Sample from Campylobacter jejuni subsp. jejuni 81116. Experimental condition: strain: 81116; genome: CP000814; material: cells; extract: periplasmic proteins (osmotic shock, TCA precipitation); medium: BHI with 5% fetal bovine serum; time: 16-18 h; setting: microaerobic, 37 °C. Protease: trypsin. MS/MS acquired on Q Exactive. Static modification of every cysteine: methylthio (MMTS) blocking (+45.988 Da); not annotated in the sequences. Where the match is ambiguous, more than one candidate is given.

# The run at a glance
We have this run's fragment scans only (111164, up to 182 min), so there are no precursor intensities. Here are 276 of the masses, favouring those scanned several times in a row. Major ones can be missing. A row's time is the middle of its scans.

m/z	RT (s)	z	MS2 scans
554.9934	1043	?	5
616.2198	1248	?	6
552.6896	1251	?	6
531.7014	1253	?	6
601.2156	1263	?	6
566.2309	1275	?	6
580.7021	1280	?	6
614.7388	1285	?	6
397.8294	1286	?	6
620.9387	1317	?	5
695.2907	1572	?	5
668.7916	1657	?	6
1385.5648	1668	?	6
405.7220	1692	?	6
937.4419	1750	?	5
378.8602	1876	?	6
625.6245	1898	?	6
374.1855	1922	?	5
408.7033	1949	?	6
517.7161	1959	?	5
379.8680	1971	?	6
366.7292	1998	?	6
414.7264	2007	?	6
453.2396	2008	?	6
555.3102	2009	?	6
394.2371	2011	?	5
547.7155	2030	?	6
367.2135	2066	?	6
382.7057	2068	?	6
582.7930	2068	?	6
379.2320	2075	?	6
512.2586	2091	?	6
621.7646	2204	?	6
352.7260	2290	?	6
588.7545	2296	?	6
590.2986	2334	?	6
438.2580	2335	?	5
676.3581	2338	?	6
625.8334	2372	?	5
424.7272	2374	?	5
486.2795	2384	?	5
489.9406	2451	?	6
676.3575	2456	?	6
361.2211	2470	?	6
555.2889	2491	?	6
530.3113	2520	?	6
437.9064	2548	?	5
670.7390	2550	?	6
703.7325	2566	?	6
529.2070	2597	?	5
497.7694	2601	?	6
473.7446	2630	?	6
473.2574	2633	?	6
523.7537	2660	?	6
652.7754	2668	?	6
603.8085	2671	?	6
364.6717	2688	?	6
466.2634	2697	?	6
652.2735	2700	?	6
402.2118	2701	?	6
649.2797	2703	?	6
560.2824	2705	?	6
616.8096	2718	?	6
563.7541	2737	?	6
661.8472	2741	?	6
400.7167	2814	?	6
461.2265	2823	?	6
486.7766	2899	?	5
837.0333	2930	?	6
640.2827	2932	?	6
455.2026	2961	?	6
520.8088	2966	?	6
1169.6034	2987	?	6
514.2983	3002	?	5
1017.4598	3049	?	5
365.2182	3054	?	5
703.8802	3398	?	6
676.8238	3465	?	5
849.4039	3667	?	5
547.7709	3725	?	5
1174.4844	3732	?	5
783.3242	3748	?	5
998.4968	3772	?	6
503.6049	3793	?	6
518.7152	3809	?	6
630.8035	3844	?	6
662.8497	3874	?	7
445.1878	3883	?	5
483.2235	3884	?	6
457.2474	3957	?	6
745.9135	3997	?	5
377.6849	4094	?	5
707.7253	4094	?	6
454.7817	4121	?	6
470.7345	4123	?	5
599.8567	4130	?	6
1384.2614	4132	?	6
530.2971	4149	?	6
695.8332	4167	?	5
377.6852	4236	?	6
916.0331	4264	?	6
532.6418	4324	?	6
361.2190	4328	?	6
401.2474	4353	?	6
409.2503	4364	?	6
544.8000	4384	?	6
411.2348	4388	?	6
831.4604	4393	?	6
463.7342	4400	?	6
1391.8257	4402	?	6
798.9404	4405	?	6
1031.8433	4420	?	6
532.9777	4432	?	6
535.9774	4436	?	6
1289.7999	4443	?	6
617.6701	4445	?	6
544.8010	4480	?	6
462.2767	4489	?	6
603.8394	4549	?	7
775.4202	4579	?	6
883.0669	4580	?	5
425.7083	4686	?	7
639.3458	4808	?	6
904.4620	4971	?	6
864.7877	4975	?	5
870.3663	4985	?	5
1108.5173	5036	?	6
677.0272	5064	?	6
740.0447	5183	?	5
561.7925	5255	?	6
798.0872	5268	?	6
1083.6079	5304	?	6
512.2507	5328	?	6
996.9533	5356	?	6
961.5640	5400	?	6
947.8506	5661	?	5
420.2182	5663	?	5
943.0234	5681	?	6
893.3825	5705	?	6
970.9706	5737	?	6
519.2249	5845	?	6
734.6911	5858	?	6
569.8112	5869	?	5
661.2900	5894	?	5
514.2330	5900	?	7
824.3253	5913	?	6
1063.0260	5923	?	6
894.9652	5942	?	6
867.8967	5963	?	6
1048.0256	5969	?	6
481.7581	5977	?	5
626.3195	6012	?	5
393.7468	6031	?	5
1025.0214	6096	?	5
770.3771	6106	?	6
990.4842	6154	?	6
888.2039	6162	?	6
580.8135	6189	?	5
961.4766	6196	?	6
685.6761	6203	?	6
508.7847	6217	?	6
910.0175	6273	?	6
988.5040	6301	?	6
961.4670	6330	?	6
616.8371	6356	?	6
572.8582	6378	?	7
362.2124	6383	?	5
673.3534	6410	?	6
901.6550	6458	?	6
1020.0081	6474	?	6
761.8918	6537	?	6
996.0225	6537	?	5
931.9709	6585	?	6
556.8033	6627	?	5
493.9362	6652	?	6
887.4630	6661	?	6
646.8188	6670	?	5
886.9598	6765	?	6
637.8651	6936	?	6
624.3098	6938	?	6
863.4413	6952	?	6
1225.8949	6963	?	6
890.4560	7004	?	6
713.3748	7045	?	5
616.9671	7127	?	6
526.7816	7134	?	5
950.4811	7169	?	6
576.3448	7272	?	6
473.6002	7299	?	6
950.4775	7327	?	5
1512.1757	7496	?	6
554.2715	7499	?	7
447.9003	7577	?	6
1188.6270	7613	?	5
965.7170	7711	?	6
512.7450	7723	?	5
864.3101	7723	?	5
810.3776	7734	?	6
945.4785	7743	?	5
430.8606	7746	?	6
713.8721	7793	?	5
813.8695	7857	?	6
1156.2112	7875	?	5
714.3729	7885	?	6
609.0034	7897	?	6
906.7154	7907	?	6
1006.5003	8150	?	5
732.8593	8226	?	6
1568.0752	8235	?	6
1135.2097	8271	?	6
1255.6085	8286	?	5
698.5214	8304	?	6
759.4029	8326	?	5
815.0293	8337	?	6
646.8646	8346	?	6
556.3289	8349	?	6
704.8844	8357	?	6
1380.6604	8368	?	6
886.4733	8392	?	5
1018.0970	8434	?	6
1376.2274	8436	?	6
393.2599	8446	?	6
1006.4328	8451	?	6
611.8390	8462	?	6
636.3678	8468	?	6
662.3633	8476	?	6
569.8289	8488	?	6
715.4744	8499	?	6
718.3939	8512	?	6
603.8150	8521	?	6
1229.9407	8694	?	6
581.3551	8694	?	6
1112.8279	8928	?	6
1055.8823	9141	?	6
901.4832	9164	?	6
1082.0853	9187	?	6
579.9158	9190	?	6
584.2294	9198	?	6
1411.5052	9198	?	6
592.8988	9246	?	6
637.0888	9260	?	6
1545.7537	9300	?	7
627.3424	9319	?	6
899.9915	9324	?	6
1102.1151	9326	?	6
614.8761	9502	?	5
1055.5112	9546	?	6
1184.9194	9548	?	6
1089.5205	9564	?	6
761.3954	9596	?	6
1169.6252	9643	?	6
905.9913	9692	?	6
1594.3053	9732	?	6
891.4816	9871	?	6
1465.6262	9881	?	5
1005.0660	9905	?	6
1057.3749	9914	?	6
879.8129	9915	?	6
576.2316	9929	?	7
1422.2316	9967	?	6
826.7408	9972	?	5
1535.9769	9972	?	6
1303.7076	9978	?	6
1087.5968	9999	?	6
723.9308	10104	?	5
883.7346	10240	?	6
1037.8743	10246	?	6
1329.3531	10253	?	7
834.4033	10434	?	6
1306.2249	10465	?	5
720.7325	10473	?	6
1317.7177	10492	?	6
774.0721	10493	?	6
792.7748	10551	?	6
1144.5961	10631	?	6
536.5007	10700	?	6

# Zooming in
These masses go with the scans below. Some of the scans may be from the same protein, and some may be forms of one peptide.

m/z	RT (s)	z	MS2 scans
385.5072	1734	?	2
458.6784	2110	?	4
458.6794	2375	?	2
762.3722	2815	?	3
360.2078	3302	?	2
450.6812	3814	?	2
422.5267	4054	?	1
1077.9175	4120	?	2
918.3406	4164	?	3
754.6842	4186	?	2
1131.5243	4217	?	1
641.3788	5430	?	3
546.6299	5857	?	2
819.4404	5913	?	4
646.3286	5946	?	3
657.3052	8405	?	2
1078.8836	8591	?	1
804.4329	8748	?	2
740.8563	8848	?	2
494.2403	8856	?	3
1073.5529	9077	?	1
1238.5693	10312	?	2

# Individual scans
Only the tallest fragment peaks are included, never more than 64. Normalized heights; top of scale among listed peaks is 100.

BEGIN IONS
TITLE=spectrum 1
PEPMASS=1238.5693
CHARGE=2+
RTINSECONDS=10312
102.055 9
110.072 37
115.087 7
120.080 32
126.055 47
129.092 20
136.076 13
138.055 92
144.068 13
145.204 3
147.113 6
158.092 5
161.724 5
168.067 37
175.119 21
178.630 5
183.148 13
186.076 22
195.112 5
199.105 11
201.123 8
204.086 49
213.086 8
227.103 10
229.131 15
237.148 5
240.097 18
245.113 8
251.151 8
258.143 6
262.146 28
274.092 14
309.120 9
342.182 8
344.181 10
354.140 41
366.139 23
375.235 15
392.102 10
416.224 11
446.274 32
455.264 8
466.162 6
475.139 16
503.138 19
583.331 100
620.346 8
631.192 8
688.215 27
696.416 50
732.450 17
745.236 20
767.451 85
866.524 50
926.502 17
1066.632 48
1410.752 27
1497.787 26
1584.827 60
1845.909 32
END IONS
Matches:
1. [Gln->pyro-Glu]-QQNCQGGFSSTQDTVVALHALSR 99%
Protein: Alpha-2-macroglobulin (A2M, Q7SIH1, Bos taurus), a common contaminant
Annotated peaks: 110.072 -> immonium H, 120.080 -> immonium F, 158.092 -> y1-NH3, 175.119 -> y1, 201.123 -> int. TV, 240.097 -> b2, 251.151 -> int. LH, 354.140 -> b3, 375.235 -> y3, 392.102 -> int. QNC, 446.274 -> y4, 475.139 -> a4, 503.138 -> b4, 583.331 -> y5, 631.192 -> b5, 688.215 -> b6, 696.416 -> y6, 745.236 -> b7, 767.451 -> y7, 866.524 -> y8, 1066.632 -> y10, 1410.752 -> y13, 1497.787 -> y14, 1584.827 -> y15, 1845.909 -> y18

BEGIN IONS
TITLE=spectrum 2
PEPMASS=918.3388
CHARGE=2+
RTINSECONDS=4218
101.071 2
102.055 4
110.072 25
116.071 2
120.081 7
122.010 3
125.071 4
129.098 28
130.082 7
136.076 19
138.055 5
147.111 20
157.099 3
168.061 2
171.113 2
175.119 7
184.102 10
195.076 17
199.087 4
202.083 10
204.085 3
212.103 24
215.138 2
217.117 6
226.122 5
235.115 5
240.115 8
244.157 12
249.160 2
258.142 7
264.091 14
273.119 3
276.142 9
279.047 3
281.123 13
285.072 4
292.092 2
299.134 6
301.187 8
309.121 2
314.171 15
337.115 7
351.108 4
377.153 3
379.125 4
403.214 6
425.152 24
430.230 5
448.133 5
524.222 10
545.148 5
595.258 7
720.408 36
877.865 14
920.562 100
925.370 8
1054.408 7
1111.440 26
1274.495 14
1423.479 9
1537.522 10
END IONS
Matches:
1. NPSNCYGEESNAVCEK 99%
Protein: Alpha-2-macroglobulin (A2M, Q7SIH1, Bos taurus), a common contaminant
Annotated peaks: 102.055 -> immonium E, 136.076 -> immonium Y, 147.111 -> y1, 195.076 -> b2-NH3, 212.103 -> b2, 258.142 -> y2-H2O, 273.119 -> int. SNA, 281.123 -> b3-H2O, 299.134 -> b3, 425.152 -> y3, 448.133 -> int. PSNC, 524.222 -> y4, 545.148 -> b5-NH3, 595.258 -> y5, 925.370 -> y8, 1054.408 -> y9, 1111.440 -> y10, 1274.495 -> y11, 1423.479 -> y12, 1537.522 -> y13

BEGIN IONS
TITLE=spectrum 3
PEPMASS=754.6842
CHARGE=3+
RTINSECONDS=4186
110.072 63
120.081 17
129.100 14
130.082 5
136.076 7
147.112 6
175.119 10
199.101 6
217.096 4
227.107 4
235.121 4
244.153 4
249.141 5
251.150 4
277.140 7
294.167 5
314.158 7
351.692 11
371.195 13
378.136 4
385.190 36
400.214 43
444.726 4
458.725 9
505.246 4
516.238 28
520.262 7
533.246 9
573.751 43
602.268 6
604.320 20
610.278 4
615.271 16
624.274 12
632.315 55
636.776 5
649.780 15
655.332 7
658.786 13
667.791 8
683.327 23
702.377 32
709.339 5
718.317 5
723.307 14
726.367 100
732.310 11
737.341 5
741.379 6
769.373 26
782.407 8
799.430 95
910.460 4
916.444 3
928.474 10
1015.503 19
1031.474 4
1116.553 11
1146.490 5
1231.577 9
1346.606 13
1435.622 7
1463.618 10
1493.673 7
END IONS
Matches:
1. NRDFVHFDDTSEPPTETVR 99%
Protein: Alpha-2-macroglobulin (A2M, Q7SIH1, Bos taurus), a common contaminant
Annotated peaks: 110.072 -> immonium H, 120.081 -> immonium F, 175.119 -> y1, 351.692 -> y6 2+, 385.190 -> b6 2+, 400.214 -> y7 2+, 458.725 -> b7 2+, 516.238 -> b8 2+, 533.246 -> b4, 573.751 -> b9 2+, 604.320 -> a5, 615.271 -> b10-H2O 2+, 624.274 -> b10 2+, 632.315 -> b5, 658.786 -> b11-H2O 2+, 667.791 -> b11 2+, 702.377 -> y6, 723.307 -> b12-H2O 2+, 732.310 -> b12 2+, 741.379 -> a6, 769.373 -> b6, 782.407 -> y7-NH3, 799.430 -> y7, 910.460 -> y8-H2O, 916.444 -> b7, 928.474 -> y8, 1015.503 -> y9, 1031.474 -> b8, 1116.553 -> y10, 1146.490 -> b9, 1231.577 -> y11, 1346.606 -> y12, 1435.622 -> a12, 1463.618 -> b12, 1493.673 -> y13

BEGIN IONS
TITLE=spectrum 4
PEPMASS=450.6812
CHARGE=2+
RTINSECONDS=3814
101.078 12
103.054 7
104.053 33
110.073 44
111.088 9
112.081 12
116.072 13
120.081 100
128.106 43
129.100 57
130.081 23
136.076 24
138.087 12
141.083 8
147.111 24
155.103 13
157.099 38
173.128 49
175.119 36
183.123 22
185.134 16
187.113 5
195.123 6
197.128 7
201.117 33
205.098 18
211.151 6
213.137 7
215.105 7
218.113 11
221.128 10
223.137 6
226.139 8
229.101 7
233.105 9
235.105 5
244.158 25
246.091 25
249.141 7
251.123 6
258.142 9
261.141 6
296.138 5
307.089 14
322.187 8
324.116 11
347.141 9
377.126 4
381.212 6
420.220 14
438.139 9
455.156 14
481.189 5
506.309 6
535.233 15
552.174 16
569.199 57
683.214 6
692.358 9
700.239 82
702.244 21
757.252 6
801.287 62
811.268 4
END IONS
Matches:
1. VTMNMCR 99%
Protein: Alpha-2-macroglobulin (A2M, Q7SIH1, Bos taurus), a common contaminant
Annotated peaks: 104.053 -> immonium M, 173.128 -> a2, 175.119 -> y1, 307.089 -> y2-NH3, 324.116 -> y2, 347.141 -> int. TMN, 455.156 -> y3, 552.174 -> y4-NH3, 569.199 -> y4, 683.214 -> y5-NH3, 700.239 -> y5, 801.287 -> y6

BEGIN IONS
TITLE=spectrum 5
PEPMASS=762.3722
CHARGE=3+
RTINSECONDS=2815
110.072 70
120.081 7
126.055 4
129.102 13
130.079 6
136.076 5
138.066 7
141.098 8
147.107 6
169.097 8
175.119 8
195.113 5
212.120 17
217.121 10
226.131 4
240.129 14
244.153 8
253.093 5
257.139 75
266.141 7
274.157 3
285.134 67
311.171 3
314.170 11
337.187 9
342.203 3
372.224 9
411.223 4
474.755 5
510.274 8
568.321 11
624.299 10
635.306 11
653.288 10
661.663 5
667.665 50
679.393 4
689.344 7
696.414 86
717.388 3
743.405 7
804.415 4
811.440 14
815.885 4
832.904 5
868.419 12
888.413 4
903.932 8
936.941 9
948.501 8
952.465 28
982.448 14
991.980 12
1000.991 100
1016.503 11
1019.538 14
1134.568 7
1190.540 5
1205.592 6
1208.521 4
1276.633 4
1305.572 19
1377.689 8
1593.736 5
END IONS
Matches:
1. HFPPAAATDTAADAHDPARPGAK 99%
Protein: Alpha-2-macroglobulin (A2M, Q7SIH1, Bos taurus), a common contaminant
Annotated peaks: 110.072 -> immonium H, 120.081 -> immonium F, 129.102 -> y1-H2O, 169.097 -> int. PA, 195.113 -> int. PP, 253.093 -> int. HD, 257.139 -> a2, 285.134 -> b2, 311.171 -> int. PAAA, 337.187 -> int. PPAA, 372.224 -> y4, 474.755 -> y9 2+, 510.274 -> y10 2+, 667.665 -> y21 3+, 679.393 -> y7-NH3, 689.344 -> y14 2+, 696.414 -> y7, 811.440 -> y8, 832.904 -> y17 2+, 868.419 -> y18 2+, 903.932 -> y19 2+, 948.501 -> y9, 952.465 -> y20 2+, 991.980 -> y21-H2O 2+, 1000.991 -> y21 2+, 1019.538 -> y10, 1134.568 -> y11, 1205.592 -> y12, 1276.633 -> y13, 1377.689 -> y14

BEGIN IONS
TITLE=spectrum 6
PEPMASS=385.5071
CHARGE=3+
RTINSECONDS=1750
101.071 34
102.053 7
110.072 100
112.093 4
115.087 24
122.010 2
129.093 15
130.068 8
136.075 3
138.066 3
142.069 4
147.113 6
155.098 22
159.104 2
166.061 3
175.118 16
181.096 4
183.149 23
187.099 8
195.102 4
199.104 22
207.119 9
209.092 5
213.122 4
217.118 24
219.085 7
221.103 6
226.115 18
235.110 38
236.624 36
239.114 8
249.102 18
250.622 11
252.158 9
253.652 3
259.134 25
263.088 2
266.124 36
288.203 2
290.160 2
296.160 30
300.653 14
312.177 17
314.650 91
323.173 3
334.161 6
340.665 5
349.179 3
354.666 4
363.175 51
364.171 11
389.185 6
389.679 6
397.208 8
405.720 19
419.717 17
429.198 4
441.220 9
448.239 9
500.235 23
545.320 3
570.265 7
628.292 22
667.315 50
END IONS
Matches:
1. ICPQPEEHR 99%
Protein: Alpha-2-macroglobulin (A2M, Q7SIH1, Bos taurus), a common contaminant
Annotated peaks: 101.071 -> immonium Q, 110.072 -> immonium H, 175.118 -> y1, 263.088 -> b2, 312.177 -> y2, 323.173 -> int. PQP, 334.161 -> y5 2+, 389.185 -> y6-H2O 2+, 389.679 -> y6-NH3 2+, 441.220 -> y3, 570.265 -> y4, 667.315 -> y5

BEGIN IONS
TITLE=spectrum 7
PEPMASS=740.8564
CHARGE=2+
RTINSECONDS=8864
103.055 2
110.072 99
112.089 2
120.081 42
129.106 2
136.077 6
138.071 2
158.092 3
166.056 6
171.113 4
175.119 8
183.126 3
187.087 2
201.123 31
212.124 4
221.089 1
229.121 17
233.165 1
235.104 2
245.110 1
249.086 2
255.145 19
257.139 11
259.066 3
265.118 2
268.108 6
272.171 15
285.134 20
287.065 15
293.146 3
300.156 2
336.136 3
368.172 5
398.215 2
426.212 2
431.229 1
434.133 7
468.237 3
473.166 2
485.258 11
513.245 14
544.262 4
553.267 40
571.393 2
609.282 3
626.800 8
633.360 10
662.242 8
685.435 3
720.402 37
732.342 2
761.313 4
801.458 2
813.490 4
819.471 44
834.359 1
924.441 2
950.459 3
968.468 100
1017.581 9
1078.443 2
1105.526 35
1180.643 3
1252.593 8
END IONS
Matches:
1. DLFHCVSFTLPR 99%
Protein: Alpha-2-macroglobulin (A2M, Q7SIH1, Bos taurus), a common contaminant
Annotated peaks: 110.072 -> immonium H, 120.081 -> immonium F, 158.092 -> y1-NH3, 175.119 -> y1, 201.123 -> a2, 229.121 -> b2, 255.145 -> y2-NH3, 257.139 -> int. FH-CO, 259.066 -> int. HC-CO, 272.171 -> y2, 285.134 -> int. FH, 287.065 -> int. HC, 434.133 -> int. FHC, 473.166 -> int. HCVS, 513.245 -> b4, 544.262 -> y9-H2O 2+, 553.267 -> y9 2+, 626.800 -> y10 2+, 662.242 -> b5, 720.402 -> y6, 732.342 -> prec-NH3 2+, 761.313 -> b6, 801.458 -> y7-H2O, 819.471 -> y7, 950.459 -> y8-H2O, 968.468 -> y8, 1078.443 -> b9-H2O, 1105.526 -> y9, 1252.593 -> y10
Probable second peptide in the scan: LGEYGFQNALIVR (2+, m/z 740.40): 171.113 -> b2, 300.156 -> b3, 571.393 -> y5, 685.435 -> y6, 813.490 -> y7, 1017.581 -> y9, 1180.643 -> y10

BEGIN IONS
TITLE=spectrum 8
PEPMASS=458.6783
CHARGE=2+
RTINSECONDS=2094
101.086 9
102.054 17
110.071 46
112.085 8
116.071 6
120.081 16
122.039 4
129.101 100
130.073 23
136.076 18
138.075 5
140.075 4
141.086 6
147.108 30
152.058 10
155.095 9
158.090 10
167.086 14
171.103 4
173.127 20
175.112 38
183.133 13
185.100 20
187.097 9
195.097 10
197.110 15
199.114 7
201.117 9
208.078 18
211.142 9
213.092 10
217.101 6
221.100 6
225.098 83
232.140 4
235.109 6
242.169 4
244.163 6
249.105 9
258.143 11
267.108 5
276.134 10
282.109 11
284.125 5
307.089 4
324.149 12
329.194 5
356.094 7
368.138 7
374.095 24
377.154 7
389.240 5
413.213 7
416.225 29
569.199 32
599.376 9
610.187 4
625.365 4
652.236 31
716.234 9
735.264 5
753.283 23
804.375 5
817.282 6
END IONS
Relative to scan 4, the neutral mass is about 15.99 Da heavier. Shared peaks include that scan's y4. Shifted by that mass: that scan's y5 to 716.234, y6 to 817.282.
Matches:
1. VTM[Oxidation]NMCR 90%
Protein: Alpha-2-macroglobulin (A2M, Q7SIH1, Bos taurus), a common contaminant
Annotated peaks: 158.090 -> y1-NH3, 173.127 -> a2, 307.089 -> y2-NH3, 569.199 -> y4, 652.236 -> y5-CH4SO, 716.234 -> y5, 753.283 -> y6-CH4SO, 817.282 -> y6

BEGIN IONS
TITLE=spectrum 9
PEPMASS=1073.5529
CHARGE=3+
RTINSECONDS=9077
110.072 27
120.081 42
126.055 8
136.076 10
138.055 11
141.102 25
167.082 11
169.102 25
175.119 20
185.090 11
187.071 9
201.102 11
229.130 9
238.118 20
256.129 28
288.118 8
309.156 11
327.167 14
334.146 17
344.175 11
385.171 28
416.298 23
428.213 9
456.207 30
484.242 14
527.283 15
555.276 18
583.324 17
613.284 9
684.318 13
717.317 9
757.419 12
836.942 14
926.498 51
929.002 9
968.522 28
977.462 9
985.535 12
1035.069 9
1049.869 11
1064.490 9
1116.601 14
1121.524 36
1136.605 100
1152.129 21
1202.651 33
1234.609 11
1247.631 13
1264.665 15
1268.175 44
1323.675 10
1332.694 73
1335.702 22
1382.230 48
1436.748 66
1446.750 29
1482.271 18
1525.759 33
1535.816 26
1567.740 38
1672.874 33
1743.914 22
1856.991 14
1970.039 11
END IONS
Matches:
1. APSAEVEMTAYVILAHVTAQPAPNPEDLKR 99%
Protein: Alpha-2-macroglobulin (A2M, Q7SIH1, Bos taurus), a common contaminant
Annotated peaks: 110.072 -> immonium H, 136.076 -> immonium Y, 141.102 -> a2, 167.082 -> int. PS-H2O, 175.119 -> y1, 185.090 -> int. PS, 238.118 -> b3-H2O, 256.129 -> b3, 288.118 -> int. SAE, 309.156 -> b4-H2O, 327.167 -> b4, 385.171 -> int. PSAE, 416.298 -> y3, 428.213 -> a5, 456.207 -> b5, 484.242 -> int. PSAEV, 527.283 -> a6, 555.276 -> b6, 613.284 -> int. PSAEVE, 684.318 -> b7, 757.419 -> y6, 836.942 -> y15 2+, 929.002 -> y17 2+, 968.522 -> y8, 985.535 -> y18 2+, 1035.069 -> y19 2+, 1049.869 -> y29 3+, 1116.601 -> y20 2+, 1136.605 -> y10, 1152.129 -> y21 2+, 1202.651 -> y22 2+, 1247.631 -> y11-NH3, 1264.665 -> y11, 1268.175 -> y23 2+, 1332.694 -> y24 2+, 1335.702 -> y12, 1382.230 -> y25 2+, 1436.748 -> y13, 1446.750 -> y26 2+, 1482.271 -> y27 2+, 1535.816 -> y14, 1672.874 -> y15, 1743.914 -> y16, 1856.991 -> y17

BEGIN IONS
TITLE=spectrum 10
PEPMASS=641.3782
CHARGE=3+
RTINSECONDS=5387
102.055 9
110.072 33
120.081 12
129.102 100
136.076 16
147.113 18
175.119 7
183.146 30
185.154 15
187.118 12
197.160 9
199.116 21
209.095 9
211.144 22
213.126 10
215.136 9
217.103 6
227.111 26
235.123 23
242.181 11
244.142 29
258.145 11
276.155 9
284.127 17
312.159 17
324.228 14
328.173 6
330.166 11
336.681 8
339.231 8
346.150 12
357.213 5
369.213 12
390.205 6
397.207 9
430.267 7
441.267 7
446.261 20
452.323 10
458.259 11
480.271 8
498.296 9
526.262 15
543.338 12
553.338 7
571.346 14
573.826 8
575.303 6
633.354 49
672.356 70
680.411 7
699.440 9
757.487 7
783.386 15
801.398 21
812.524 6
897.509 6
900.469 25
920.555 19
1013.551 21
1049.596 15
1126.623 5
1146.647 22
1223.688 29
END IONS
Matches:
1. KDTIIKPLLVEPEGLEK 99%
Protein: Alpha-2-macroglobulin (A2M, Q7SIH1, Bos taurus), a common contaminant
Annotated peaks: 102.055 -> immonium E, 129.102 -> y1-H2O, 147.113 -> y1, 258.145 -> y2-H2O, 276.155 -> y2, 284.127 -> int. PEG, 324.228 -> int. PLL, 330.166 -> int. DTI, 336.681 -> y6 2+, 397.207 -> int. PEGL, 430.267 -> a4, 446.261 -> y4, 452.323 -> int. IIKP, 458.259 -> b4, 553.338 -> b5-H2O, 571.346 -> b5, 575.303 -> y5, 672.356 -> y6, 699.440 -> b6, 783.386 -> y7-H2O, 801.398 -> y7, 897.509 -> y16 2+, 900.469 -> y8, 1013.551 -> y9, 1223.688 -> y11

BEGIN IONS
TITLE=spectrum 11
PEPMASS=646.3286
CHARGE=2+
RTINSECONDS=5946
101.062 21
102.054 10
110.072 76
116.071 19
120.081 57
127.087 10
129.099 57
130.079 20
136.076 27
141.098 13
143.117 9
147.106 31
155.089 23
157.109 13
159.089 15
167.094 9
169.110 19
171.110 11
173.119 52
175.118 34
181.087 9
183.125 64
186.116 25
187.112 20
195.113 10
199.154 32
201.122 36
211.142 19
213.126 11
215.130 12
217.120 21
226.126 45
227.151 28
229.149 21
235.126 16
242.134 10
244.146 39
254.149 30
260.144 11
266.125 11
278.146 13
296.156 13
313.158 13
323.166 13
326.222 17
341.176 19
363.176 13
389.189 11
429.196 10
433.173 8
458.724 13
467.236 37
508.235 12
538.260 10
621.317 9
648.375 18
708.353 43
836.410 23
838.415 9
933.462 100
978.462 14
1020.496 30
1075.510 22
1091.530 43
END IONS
Matches:
1. VTASPQSLCALR 99%
Protein: Alpha-2-macroglobulin (A2M, Q7SIH1, Bos taurus), a common contaminant
Annotated peaks: 157.109 -> y1-H2O, 175.118 -> y1, 201.122 -> b2, 254.149 -> b3-H2O, 341.176 -> b4-H2O, 458.724 -> y8-NH3 2+, 467.236 -> y8 2+, 508.235 -> y4, 621.317 -> y5, 708.353 -> y6, 836.410 -> y7, 933.462 -> y8, 1020.496 -> y9, 1091.530 -> y10

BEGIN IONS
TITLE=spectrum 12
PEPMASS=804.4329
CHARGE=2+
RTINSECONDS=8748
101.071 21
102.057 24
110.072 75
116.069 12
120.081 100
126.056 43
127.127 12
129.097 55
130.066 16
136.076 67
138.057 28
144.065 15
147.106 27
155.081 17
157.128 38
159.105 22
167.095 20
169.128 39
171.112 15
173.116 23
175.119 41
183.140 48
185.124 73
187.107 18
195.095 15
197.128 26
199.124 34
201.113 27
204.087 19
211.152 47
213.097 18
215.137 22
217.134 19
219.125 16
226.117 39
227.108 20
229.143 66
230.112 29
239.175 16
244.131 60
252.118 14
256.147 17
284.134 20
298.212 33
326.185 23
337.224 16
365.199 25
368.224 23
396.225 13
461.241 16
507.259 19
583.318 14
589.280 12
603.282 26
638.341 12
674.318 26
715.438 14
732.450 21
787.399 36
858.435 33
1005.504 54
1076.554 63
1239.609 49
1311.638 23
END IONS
Matches:
1. ALLAYAFALAGNQER 99%
Protein: Alpha-2-macroglobulin (A2M, Q7SIH1, Bos taurus), a common contaminant
Annotated peaks: 101.071 -> immonium Q, 120.081 -> immonium F, 136.076 -> immonium Y, 175.119 -> y1, 298.212 -> b3, 603.282 -> y5, 674.318 -> y6, 787.399 -> y7, 858.435 -> y8, 1005.504 -> y9, 1076.554 -> y10, 1239.609 -> y11

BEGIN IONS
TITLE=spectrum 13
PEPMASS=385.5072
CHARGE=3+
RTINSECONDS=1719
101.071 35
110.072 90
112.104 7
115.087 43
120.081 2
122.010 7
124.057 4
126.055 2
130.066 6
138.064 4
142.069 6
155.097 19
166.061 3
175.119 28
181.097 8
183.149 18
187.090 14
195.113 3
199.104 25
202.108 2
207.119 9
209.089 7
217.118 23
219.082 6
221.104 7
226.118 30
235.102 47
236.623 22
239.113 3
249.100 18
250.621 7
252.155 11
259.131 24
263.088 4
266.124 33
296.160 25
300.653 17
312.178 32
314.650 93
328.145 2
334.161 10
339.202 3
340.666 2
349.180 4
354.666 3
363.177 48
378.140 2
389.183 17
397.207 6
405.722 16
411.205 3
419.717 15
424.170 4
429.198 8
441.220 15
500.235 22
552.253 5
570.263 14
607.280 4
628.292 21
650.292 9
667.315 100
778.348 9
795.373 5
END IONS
Same precursor as scan 6. The peaks in common include that scan's b2, y1, y2, y3, y4, y5 and y5 2+.
Matches:
1. ICPQPEEHR 99%
Protein: Alpha-2-macroglobulin (A2M, Q7SIH1, Bos taurus), a common contaminant
Annotated peaks: 101.071 -> immonium Q, 110.072 -> immonium H, 175.119 -> y1, 263.088 -> b2, 312.178 -> y2, 334.161 -> y5 2+, 389.183 -> y6-H2O 2+, 441.220 -> y3, 552.253 -> y4-H2O, 570.263 -> y4, 650.292 -> y5-NH3, 667.315 -> y5, 778.348 -> y6-NH3, 795.373 -> y6

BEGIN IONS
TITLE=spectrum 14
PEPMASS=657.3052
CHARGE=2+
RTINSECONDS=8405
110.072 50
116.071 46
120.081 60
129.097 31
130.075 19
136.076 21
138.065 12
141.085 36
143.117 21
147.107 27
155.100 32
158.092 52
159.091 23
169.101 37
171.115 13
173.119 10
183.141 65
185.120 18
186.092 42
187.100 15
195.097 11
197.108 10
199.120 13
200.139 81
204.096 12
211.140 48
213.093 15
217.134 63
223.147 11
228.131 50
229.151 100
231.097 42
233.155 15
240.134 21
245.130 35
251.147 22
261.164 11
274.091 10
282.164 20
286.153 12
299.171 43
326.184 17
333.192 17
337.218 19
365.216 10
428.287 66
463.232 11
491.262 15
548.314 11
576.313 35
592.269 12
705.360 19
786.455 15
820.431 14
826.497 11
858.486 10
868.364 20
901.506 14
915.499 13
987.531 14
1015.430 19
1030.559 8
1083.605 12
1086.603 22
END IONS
Matches:
1. NALFCLDSAWK 90%
Protein: Alpha-2-macroglobulin (A2M, Q7SIH1, Bos taurus), a common contaminant
Annotated peaks: 120.081 -> immonium F, 158.092 -> a2, 159.091 -> immonium W, 299.171 -> b3, 333.192 -> y2, 491.262 -> y4, 868.364 -> y7, 1015.430 -> y8

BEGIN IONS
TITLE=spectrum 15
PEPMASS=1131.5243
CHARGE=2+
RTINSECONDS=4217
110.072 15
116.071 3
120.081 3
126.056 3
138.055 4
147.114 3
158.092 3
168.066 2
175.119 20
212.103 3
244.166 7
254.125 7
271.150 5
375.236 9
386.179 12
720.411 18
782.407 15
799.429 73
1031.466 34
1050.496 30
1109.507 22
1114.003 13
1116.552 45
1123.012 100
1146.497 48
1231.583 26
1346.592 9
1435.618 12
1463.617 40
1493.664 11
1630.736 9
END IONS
The same neutral mass as scan 3, in a different charge state. Recurring here: that scan's b9, b12, y1, y7, y10, y11, y12 and y13.
Matches:
1. NRDFVHFDDTSEPPTETVR 99%
Protein: Alpha-2-macroglobulin (A2M, Q7SIH1, Bos taurus), a common contaminant
Annotated peaks: 110.072 -> immonium H, 120.081 -> immonium F, 158.092 -> y1-NH3, 175.119 -> y1, 254.125 -> b2-NH3, 271.150 -> b2, 375.236 -> y3, 386.179 -> b3, 782.407 -> y7-NH3, 799.429 -> y7, 1031.466 -> b8, 1116.552 -> y10, 1123.012 -> prec-NH3 2+, 1146.497 -> b9, 1231.583 -> y11, 1346.592 -> y12, 1435.618 -> a12, 1463.617 -> b12, 1493.664 -> y13, 1630.736 -> y14

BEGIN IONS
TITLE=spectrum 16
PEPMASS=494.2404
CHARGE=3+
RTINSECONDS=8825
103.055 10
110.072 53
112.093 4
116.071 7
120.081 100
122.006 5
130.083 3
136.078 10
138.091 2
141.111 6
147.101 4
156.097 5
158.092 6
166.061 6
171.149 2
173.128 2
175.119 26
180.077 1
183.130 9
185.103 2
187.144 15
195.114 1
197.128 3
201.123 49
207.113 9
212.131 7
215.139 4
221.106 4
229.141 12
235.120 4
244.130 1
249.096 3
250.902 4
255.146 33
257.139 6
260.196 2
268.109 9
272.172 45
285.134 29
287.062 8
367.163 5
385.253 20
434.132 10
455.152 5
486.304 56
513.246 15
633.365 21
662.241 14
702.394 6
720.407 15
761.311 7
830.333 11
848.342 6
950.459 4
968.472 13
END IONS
The same neutral mass as scan 7, in a different charge state. Shared peaks include scan 7's b4, b5, b6, y1, y2, y6 and y8.
Matches:
1. DLFHCVSFTLPR 99%
Protein: Alpha-2-macroglobulin (A2M, Q7SIH1, Bos taurus), a common contaminant
Annotated peaks: 110.072 -> immonium H, 120.081 -> immonium F, 158.092 -> y1-NH3, 175.119 -> y1, 187.144 -> int. TL-CO, 197.128 -> int. TL-H2O, 201.123 -> a2, 215.139 -> int. TL, 255.146 -> y2-NH3, 257.139 -> int. FH-CO, 272.172 -> y2, 285.134 -> int. FH, 287.062 -> int. HC, 385.253 -> y3, 434.132 -> int. FHC, 486.304 -> y4, 513.246 -> b4, 633.365 -> y5, 662.241 -> b5, 702.394 -> y6-H2O, 720.407 -> y6, 761.311 -> b6, 830.333 -> b7-H2O, 848.342 -> b7, 950.459 -> y8-H2O, 968.472 -> y8

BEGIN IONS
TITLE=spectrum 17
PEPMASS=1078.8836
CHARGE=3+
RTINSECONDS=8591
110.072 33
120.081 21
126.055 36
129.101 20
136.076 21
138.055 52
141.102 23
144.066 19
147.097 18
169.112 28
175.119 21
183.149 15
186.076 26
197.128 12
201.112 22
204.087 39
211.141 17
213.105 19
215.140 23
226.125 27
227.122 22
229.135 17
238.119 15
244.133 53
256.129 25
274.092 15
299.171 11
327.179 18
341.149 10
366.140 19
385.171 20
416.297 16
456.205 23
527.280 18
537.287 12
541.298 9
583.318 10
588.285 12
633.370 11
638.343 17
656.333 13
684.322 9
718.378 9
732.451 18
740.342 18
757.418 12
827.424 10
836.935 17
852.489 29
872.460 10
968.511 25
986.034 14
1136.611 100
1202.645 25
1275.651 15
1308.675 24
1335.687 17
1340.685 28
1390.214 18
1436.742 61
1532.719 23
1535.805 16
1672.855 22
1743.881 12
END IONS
Relative to scan 9, the neutral mass is about 15.99 Da heavier. Recurring here: that scan's y10, y12, y13, y14, y15, y15 2+, y16 and y22 2+. Shifted by that mass, divided by the ion's charge: that scan's y24 2+ to 1340.685, y25 2+ to 1390.214.
Matches:
1. APSAEVEM[Oxidation]TAYVILAHVTAQPAPNPEDLKR 99%
Protein: Alpha-2-macroglobulin (A2M, Q7SIH1, Bos taurus), a common contaminant
Annotated peaks: 110.072 -> immonium H, 136.076 -> immonium Y, 141.102 -> a2, 175.119 -> y1, 238.119 -> b3-H2O, 256.129 -> b3, 385.171 -> int. PSAE, 416.297 -> y3, 456.205 -> b5, 684.322 -> b7, 757.418 -> y6, 836.935 -> y15 2+, 872.460 -> y16 2+, 968.511 -> y8, 1136.611 -> y10, 1202.645 -> y22 2+, 1335.687 -> y12, 1340.685 -> y24 2+, 1390.214 -> y25 2+, 1436.742 -> y13, 1535.805 -> y14, 1672.855 -> y15, 1743.881 -> y16

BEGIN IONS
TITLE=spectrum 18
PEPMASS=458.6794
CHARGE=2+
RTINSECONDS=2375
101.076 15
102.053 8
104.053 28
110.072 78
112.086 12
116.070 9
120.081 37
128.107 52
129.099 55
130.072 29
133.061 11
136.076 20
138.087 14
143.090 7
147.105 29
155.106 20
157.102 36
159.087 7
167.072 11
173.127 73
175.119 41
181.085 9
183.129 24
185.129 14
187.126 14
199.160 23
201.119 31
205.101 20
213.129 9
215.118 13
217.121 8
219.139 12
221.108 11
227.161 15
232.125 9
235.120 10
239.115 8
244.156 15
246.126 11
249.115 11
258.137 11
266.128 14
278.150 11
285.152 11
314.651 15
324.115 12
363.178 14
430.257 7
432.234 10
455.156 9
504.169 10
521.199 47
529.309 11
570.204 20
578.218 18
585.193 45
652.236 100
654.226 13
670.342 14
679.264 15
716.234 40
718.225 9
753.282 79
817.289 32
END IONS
Compared with scan 4, this peptide measures about 16.00 Da heavier. Recurring here: that scan's y1 and y2. Shifted by that mass: scan 4's y4 to 585.193, y5 to 716.234, y6 to 817.289.
Matches:
1. VTMNM[Oxidation]CR 85%
2. VTM[Oxidation]NMCR 15%
Protein: Alpha-2-macroglobulin (A2M, Q7SIH1, Bos taurus), a common contaminant
Annotated peaks, assuming the first: 104.053 -> immonium M, 112.086 -> immonium R-NH3, 173.127 -> a2, 175.119 -> y1, 324.115 -> y2, 521.199 -> y4-CH4SO, 585.193 -> y4, 652.236 -> y5-CH4SO, 716.234 -> y5, 753.282 -> y6-CH4SO, 817.289 -> y6

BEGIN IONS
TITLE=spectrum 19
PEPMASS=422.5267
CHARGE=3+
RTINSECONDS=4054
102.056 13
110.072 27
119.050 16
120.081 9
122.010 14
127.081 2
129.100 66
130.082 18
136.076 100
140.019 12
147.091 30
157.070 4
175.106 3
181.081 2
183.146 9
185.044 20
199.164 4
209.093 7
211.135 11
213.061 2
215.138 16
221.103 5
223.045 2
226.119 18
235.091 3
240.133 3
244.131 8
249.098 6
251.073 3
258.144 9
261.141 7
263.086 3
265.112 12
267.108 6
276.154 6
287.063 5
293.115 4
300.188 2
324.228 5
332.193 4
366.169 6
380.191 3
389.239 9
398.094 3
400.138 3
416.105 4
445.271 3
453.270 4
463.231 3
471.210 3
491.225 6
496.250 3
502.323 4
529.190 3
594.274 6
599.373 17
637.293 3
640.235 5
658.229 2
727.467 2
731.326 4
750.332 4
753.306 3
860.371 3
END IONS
Matches:
1. YEIEHCLANK 99%
Protein: Alpha-2-macroglobulin (A2M, Q7SIH1, Bos taurus), a common contaminant
Annotated peaks: 102.056 -> immonium E, 110.072 -> immonium H, 129.100 -> y1-H2O, 136.076 -> immonium Y, 244.131 -> y2-NH3, 293.115 -> b2, 332.193 -> y3, 366.169 -> y6 2+, 380.191 -> int. IEH, 398.094 -> int. EHC-H2O, 416.105 -> int. EHC, 445.271 -> y4, 529.190 -> int. IEHC, 594.274 -> y5, 731.326 -> y6, 860.371 -> y7

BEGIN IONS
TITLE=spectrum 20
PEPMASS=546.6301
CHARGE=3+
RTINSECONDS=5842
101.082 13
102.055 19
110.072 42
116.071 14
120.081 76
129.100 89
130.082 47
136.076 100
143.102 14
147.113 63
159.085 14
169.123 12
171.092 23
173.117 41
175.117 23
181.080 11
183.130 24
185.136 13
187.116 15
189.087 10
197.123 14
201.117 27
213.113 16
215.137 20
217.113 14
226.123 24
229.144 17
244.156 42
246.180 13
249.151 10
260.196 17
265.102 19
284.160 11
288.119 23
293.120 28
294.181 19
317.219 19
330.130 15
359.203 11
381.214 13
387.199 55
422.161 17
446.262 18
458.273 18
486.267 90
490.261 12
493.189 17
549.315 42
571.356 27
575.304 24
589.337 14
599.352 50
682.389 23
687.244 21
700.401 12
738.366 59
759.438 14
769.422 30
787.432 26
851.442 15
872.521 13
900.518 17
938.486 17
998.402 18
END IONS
Matches:
1. RTEVLTSLYEEAVK 99%
Protein: Alpha-2-macroglobulin (A2M, Q7SIH1, Bos taurus), a common contaminant
Annotated peaks: 102.055 -> immonium E, 136.076 -> immonium Y, 147.113 -> y1, 246.180 -> y2, 317.219 -> y3, 330.130 -> int. EEA, 359.203 -> a3, 387.199 -> b3, 446.262 -> y4, 458.273 -> a4, 486.267 -> b4, 571.356 -> a5, 575.304 -> y5, 599.352 -> b5, 682.389 -> b6-H2O, 700.401 -> b6, 738.366 -> y6, 759.438 -> a7, 769.422 -> b7-H2O, 787.432 -> b7, 872.521 -> a8, 900.518 -> b8, 938.486 -> y8

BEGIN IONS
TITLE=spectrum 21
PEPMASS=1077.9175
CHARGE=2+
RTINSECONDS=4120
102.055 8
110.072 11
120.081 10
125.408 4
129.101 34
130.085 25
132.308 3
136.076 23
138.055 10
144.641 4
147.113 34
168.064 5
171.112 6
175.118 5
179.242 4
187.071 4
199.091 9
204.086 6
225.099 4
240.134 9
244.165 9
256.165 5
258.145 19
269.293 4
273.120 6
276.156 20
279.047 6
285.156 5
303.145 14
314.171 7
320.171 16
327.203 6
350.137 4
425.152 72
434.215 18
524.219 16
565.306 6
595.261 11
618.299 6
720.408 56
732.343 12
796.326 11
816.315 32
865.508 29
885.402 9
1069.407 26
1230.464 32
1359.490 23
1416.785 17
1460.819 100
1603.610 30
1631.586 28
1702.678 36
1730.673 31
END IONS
Against scan 2, this peptide measures about 319.16 Da heavier. Shared peaks include scan 2's y1, y3, y4 and y5. Moved by the same mass: scan 2's b3 to 618.299 (b5 here).
Matches:
1. YRNPSNCYGEESNAVCEK 99%
Protein: Alpha-2-macroglobulin (A2M, Q7SIH1, Bos taurus), a common contaminant
Annotated peaks: 102.055 -> immonium E, 129.101 -> y1-H2O, 130.085 -> y1-NH3, 136.076 -> immonium Y, 147.113 -> y1, 171.112 -> int. AV, 187.071 -> int. GE, 258.145 -> y2-H2O, 273.120 -> int. SNA, 276.156 -> y2, 279.047 -> int. CE, 285.156 -> int. NAV, 303.145 -> b2-NH3, 320.171 -> b2, 350.137 -> int. YGE, 425.152 -> y3, 434.215 -> b3, 524.219 -> y4, 595.261 -> y5, 618.299 -> b5, 732.343 -> b6, 796.326 -> y7, 816.315 -> b14 2+, 1069.407 -> prec-NH3 2+, 1230.464 -> b10, 1730.673 -> b15

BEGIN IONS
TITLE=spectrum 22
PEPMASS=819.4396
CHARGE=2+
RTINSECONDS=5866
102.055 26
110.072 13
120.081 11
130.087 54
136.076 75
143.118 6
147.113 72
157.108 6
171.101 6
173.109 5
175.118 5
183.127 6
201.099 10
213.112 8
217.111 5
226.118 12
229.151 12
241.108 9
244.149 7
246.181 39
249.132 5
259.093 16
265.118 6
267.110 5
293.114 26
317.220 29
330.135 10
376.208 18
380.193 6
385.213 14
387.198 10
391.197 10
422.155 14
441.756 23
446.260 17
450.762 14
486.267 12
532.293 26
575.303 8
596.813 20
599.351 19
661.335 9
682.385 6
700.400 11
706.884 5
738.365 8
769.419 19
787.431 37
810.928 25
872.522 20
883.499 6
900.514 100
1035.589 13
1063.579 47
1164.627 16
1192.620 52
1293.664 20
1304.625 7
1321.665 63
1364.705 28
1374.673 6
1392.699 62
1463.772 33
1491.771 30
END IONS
Same neutral mass as scan 20, at another charge and at about the same time. Recurring here: scan 20's b7, b8, y1, y2, y3, y4, y5 and y6.
Matches:
1. RTEVLTSLYEEAVK 99%
Protein: Alpha-2-macroglobulin (A2M, Q7SIH1, Bos taurus), a common contaminant
Annotated peaks: 102.055 -> immonium E, 130.087 -> y1-NH3, 136.076 -> immonium Y, 147.113 -> y1, 246.181 -> y2, 259.093 -> int. EE, 265.118 -> int. YE-CO, 293.114 -> int. YE, 317.220 -> y3, 385.213 -> b7-H2O 2+, 387.198 -> b3, 422.155 -> int. YEE, 441.756 -> b8-H2O 2+, 446.260 -> y4, 450.762 -> b8 2+, 486.267 -> b4, 532.293 -> b9 2+, 575.303 -> y5, 596.813 -> b10 2+, 599.351 -> b5, 661.335 -> b11 2+, 682.385 -> b6-H2O, 700.400 -> b6, 738.365 -> y6, 769.419 -> b7-H2O, 787.431 -> b7, 810.928 -> prec-NH3 2+, 872.522 -> a8, 900.514 -> b8, 1035.589 -> a9, 1063.579 -> b9, 1164.627 -> a10, 1192.620 -> b10, 1293.664 -> a11, 1304.625 -> b11-NH3, 1321.665 -> b11, 1364.705 -> a12, 1392.699 -> b12, 1463.772 -> y13-H2O, 1491.771 -> b13

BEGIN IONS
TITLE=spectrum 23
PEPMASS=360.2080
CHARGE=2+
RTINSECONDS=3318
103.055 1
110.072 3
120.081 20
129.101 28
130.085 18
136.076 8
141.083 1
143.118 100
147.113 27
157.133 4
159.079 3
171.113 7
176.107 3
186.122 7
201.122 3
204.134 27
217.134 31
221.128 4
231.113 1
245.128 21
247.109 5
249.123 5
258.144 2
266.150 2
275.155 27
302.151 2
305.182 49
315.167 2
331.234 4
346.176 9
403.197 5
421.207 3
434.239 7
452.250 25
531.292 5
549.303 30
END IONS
Matches:
1. GIPFTGK 90%
Protein: Alpha-2-macroglobulin (A2M, Q7SIH1, Bos taurus), a common contaminant
Annotated peaks: 120.081 -> immonium F, 129.101 -> y1-H2O, 130.085 -> y1-NH3, 143.118 -> a2, 147.113 -> y1, 171.113 -> b2, 186.122 -> y2-H2O, 204.134 -> y2, 217.134 -> int. PF-CO, 221.128 -> int. FT-CO, 231.113 -> int. FT-H2O, 245.128 -> int. PF, 249.123 -> int. FT, 266.150 -> y5-H2O 2+, 275.155 -> y5 2+, 305.182 -> y3, 346.176 -> int. PFT, 403.197 -> int. PFTG, 434.239 -> y4-H2O, 452.250 -> y4, 531.292 -> y5-H2O, 549.303 -> y5

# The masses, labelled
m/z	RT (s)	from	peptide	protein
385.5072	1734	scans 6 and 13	ICPQPEEHR	A2M of Bos taurus, a contaminant
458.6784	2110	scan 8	VTM[Oxidation]NMCR	A2M of Bos taurus, a contaminant
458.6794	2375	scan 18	VTMNM[Oxidation]CR (site uncertain)	A2M of Bos taurus, a contaminant
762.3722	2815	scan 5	HFPPAAATDTAADAHDPARPGAK	A2M of Bos taurus, a contaminant
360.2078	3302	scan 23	GIPFTGK	A2M of Bos taurus, a contaminant
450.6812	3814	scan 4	VTMNMCR	A2M of Bos taurus, a contaminant
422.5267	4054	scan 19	YEIEHCLANK	A2M of Bos taurus, a contaminant
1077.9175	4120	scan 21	YRNPSNCYGEESNAVCEK	A2M of Bos taurus, a contaminant
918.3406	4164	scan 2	NPSNCYGEESNAVCEK	A2M of Bos taurus, a contaminant
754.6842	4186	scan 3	NRDFVHFDDTSEPPTETVR	A2M of Bos taurus, a contaminant
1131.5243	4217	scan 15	NRDFVHFDDTSEPPTETVR	A2M of Bos taurus, a contaminant
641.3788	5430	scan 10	KDTIIKPLLVEPEGLEK	A2M of Bos taurus, a contaminant
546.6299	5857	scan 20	RTEVLTSLYEEAVK	A2M of Bos taurus, a contaminant
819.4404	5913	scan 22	RTEVLTSLYEEAVK	A2M of Bos taurus, a contaminant
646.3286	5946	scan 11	VTASPQSLCALR	A2M of Bos taurus, a contaminant
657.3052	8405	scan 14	NALFCLDSAWK	A2M of Bos taurus, a contaminant
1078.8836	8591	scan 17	APSAEVEM[Oxidation]TAYVILAHVTAQPAPNPEDLKR	A2M of Bos taurus, a contaminant
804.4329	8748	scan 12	ALLAYAFALAGNQER	A2M of Bos taurus, a contaminant
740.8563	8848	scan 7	DLFHCVSFTLPR	A2M of Bos taurus, a contaminant
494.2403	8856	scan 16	DLFHCVSFTLPR	A2M of Bos taurus, a contaminant
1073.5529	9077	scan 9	APSAEVEMTAYVILAHVTAQPAPNPEDLKR	A2M of Bos taurus, a contaminant
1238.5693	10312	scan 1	[Gln->pyro-Glu]-QQNCQGGFSSTQDTVVALHALSR	A2M of Bos taurus, a contaminant

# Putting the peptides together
- Scans 1, 2, 3, 4, 5, 6, 7, 8, 9, 10, 11, 12, 13, 14, 15, 16, 17, 18, 19, 20, 21, 22 and 23: 16 peptides of Alpha-2-macroglobulin (A2M, Q7SIH1, Bos taurus), a common contaminant. These scans cover residues 82-93, 264-270, 272-289, 362-368, 558-567, 587-598, 690-698, 716-734, 897-913, 941-963, 1160-1170, 1185-1213, 1238-1267 and 1278-1300 of its 1510 residues.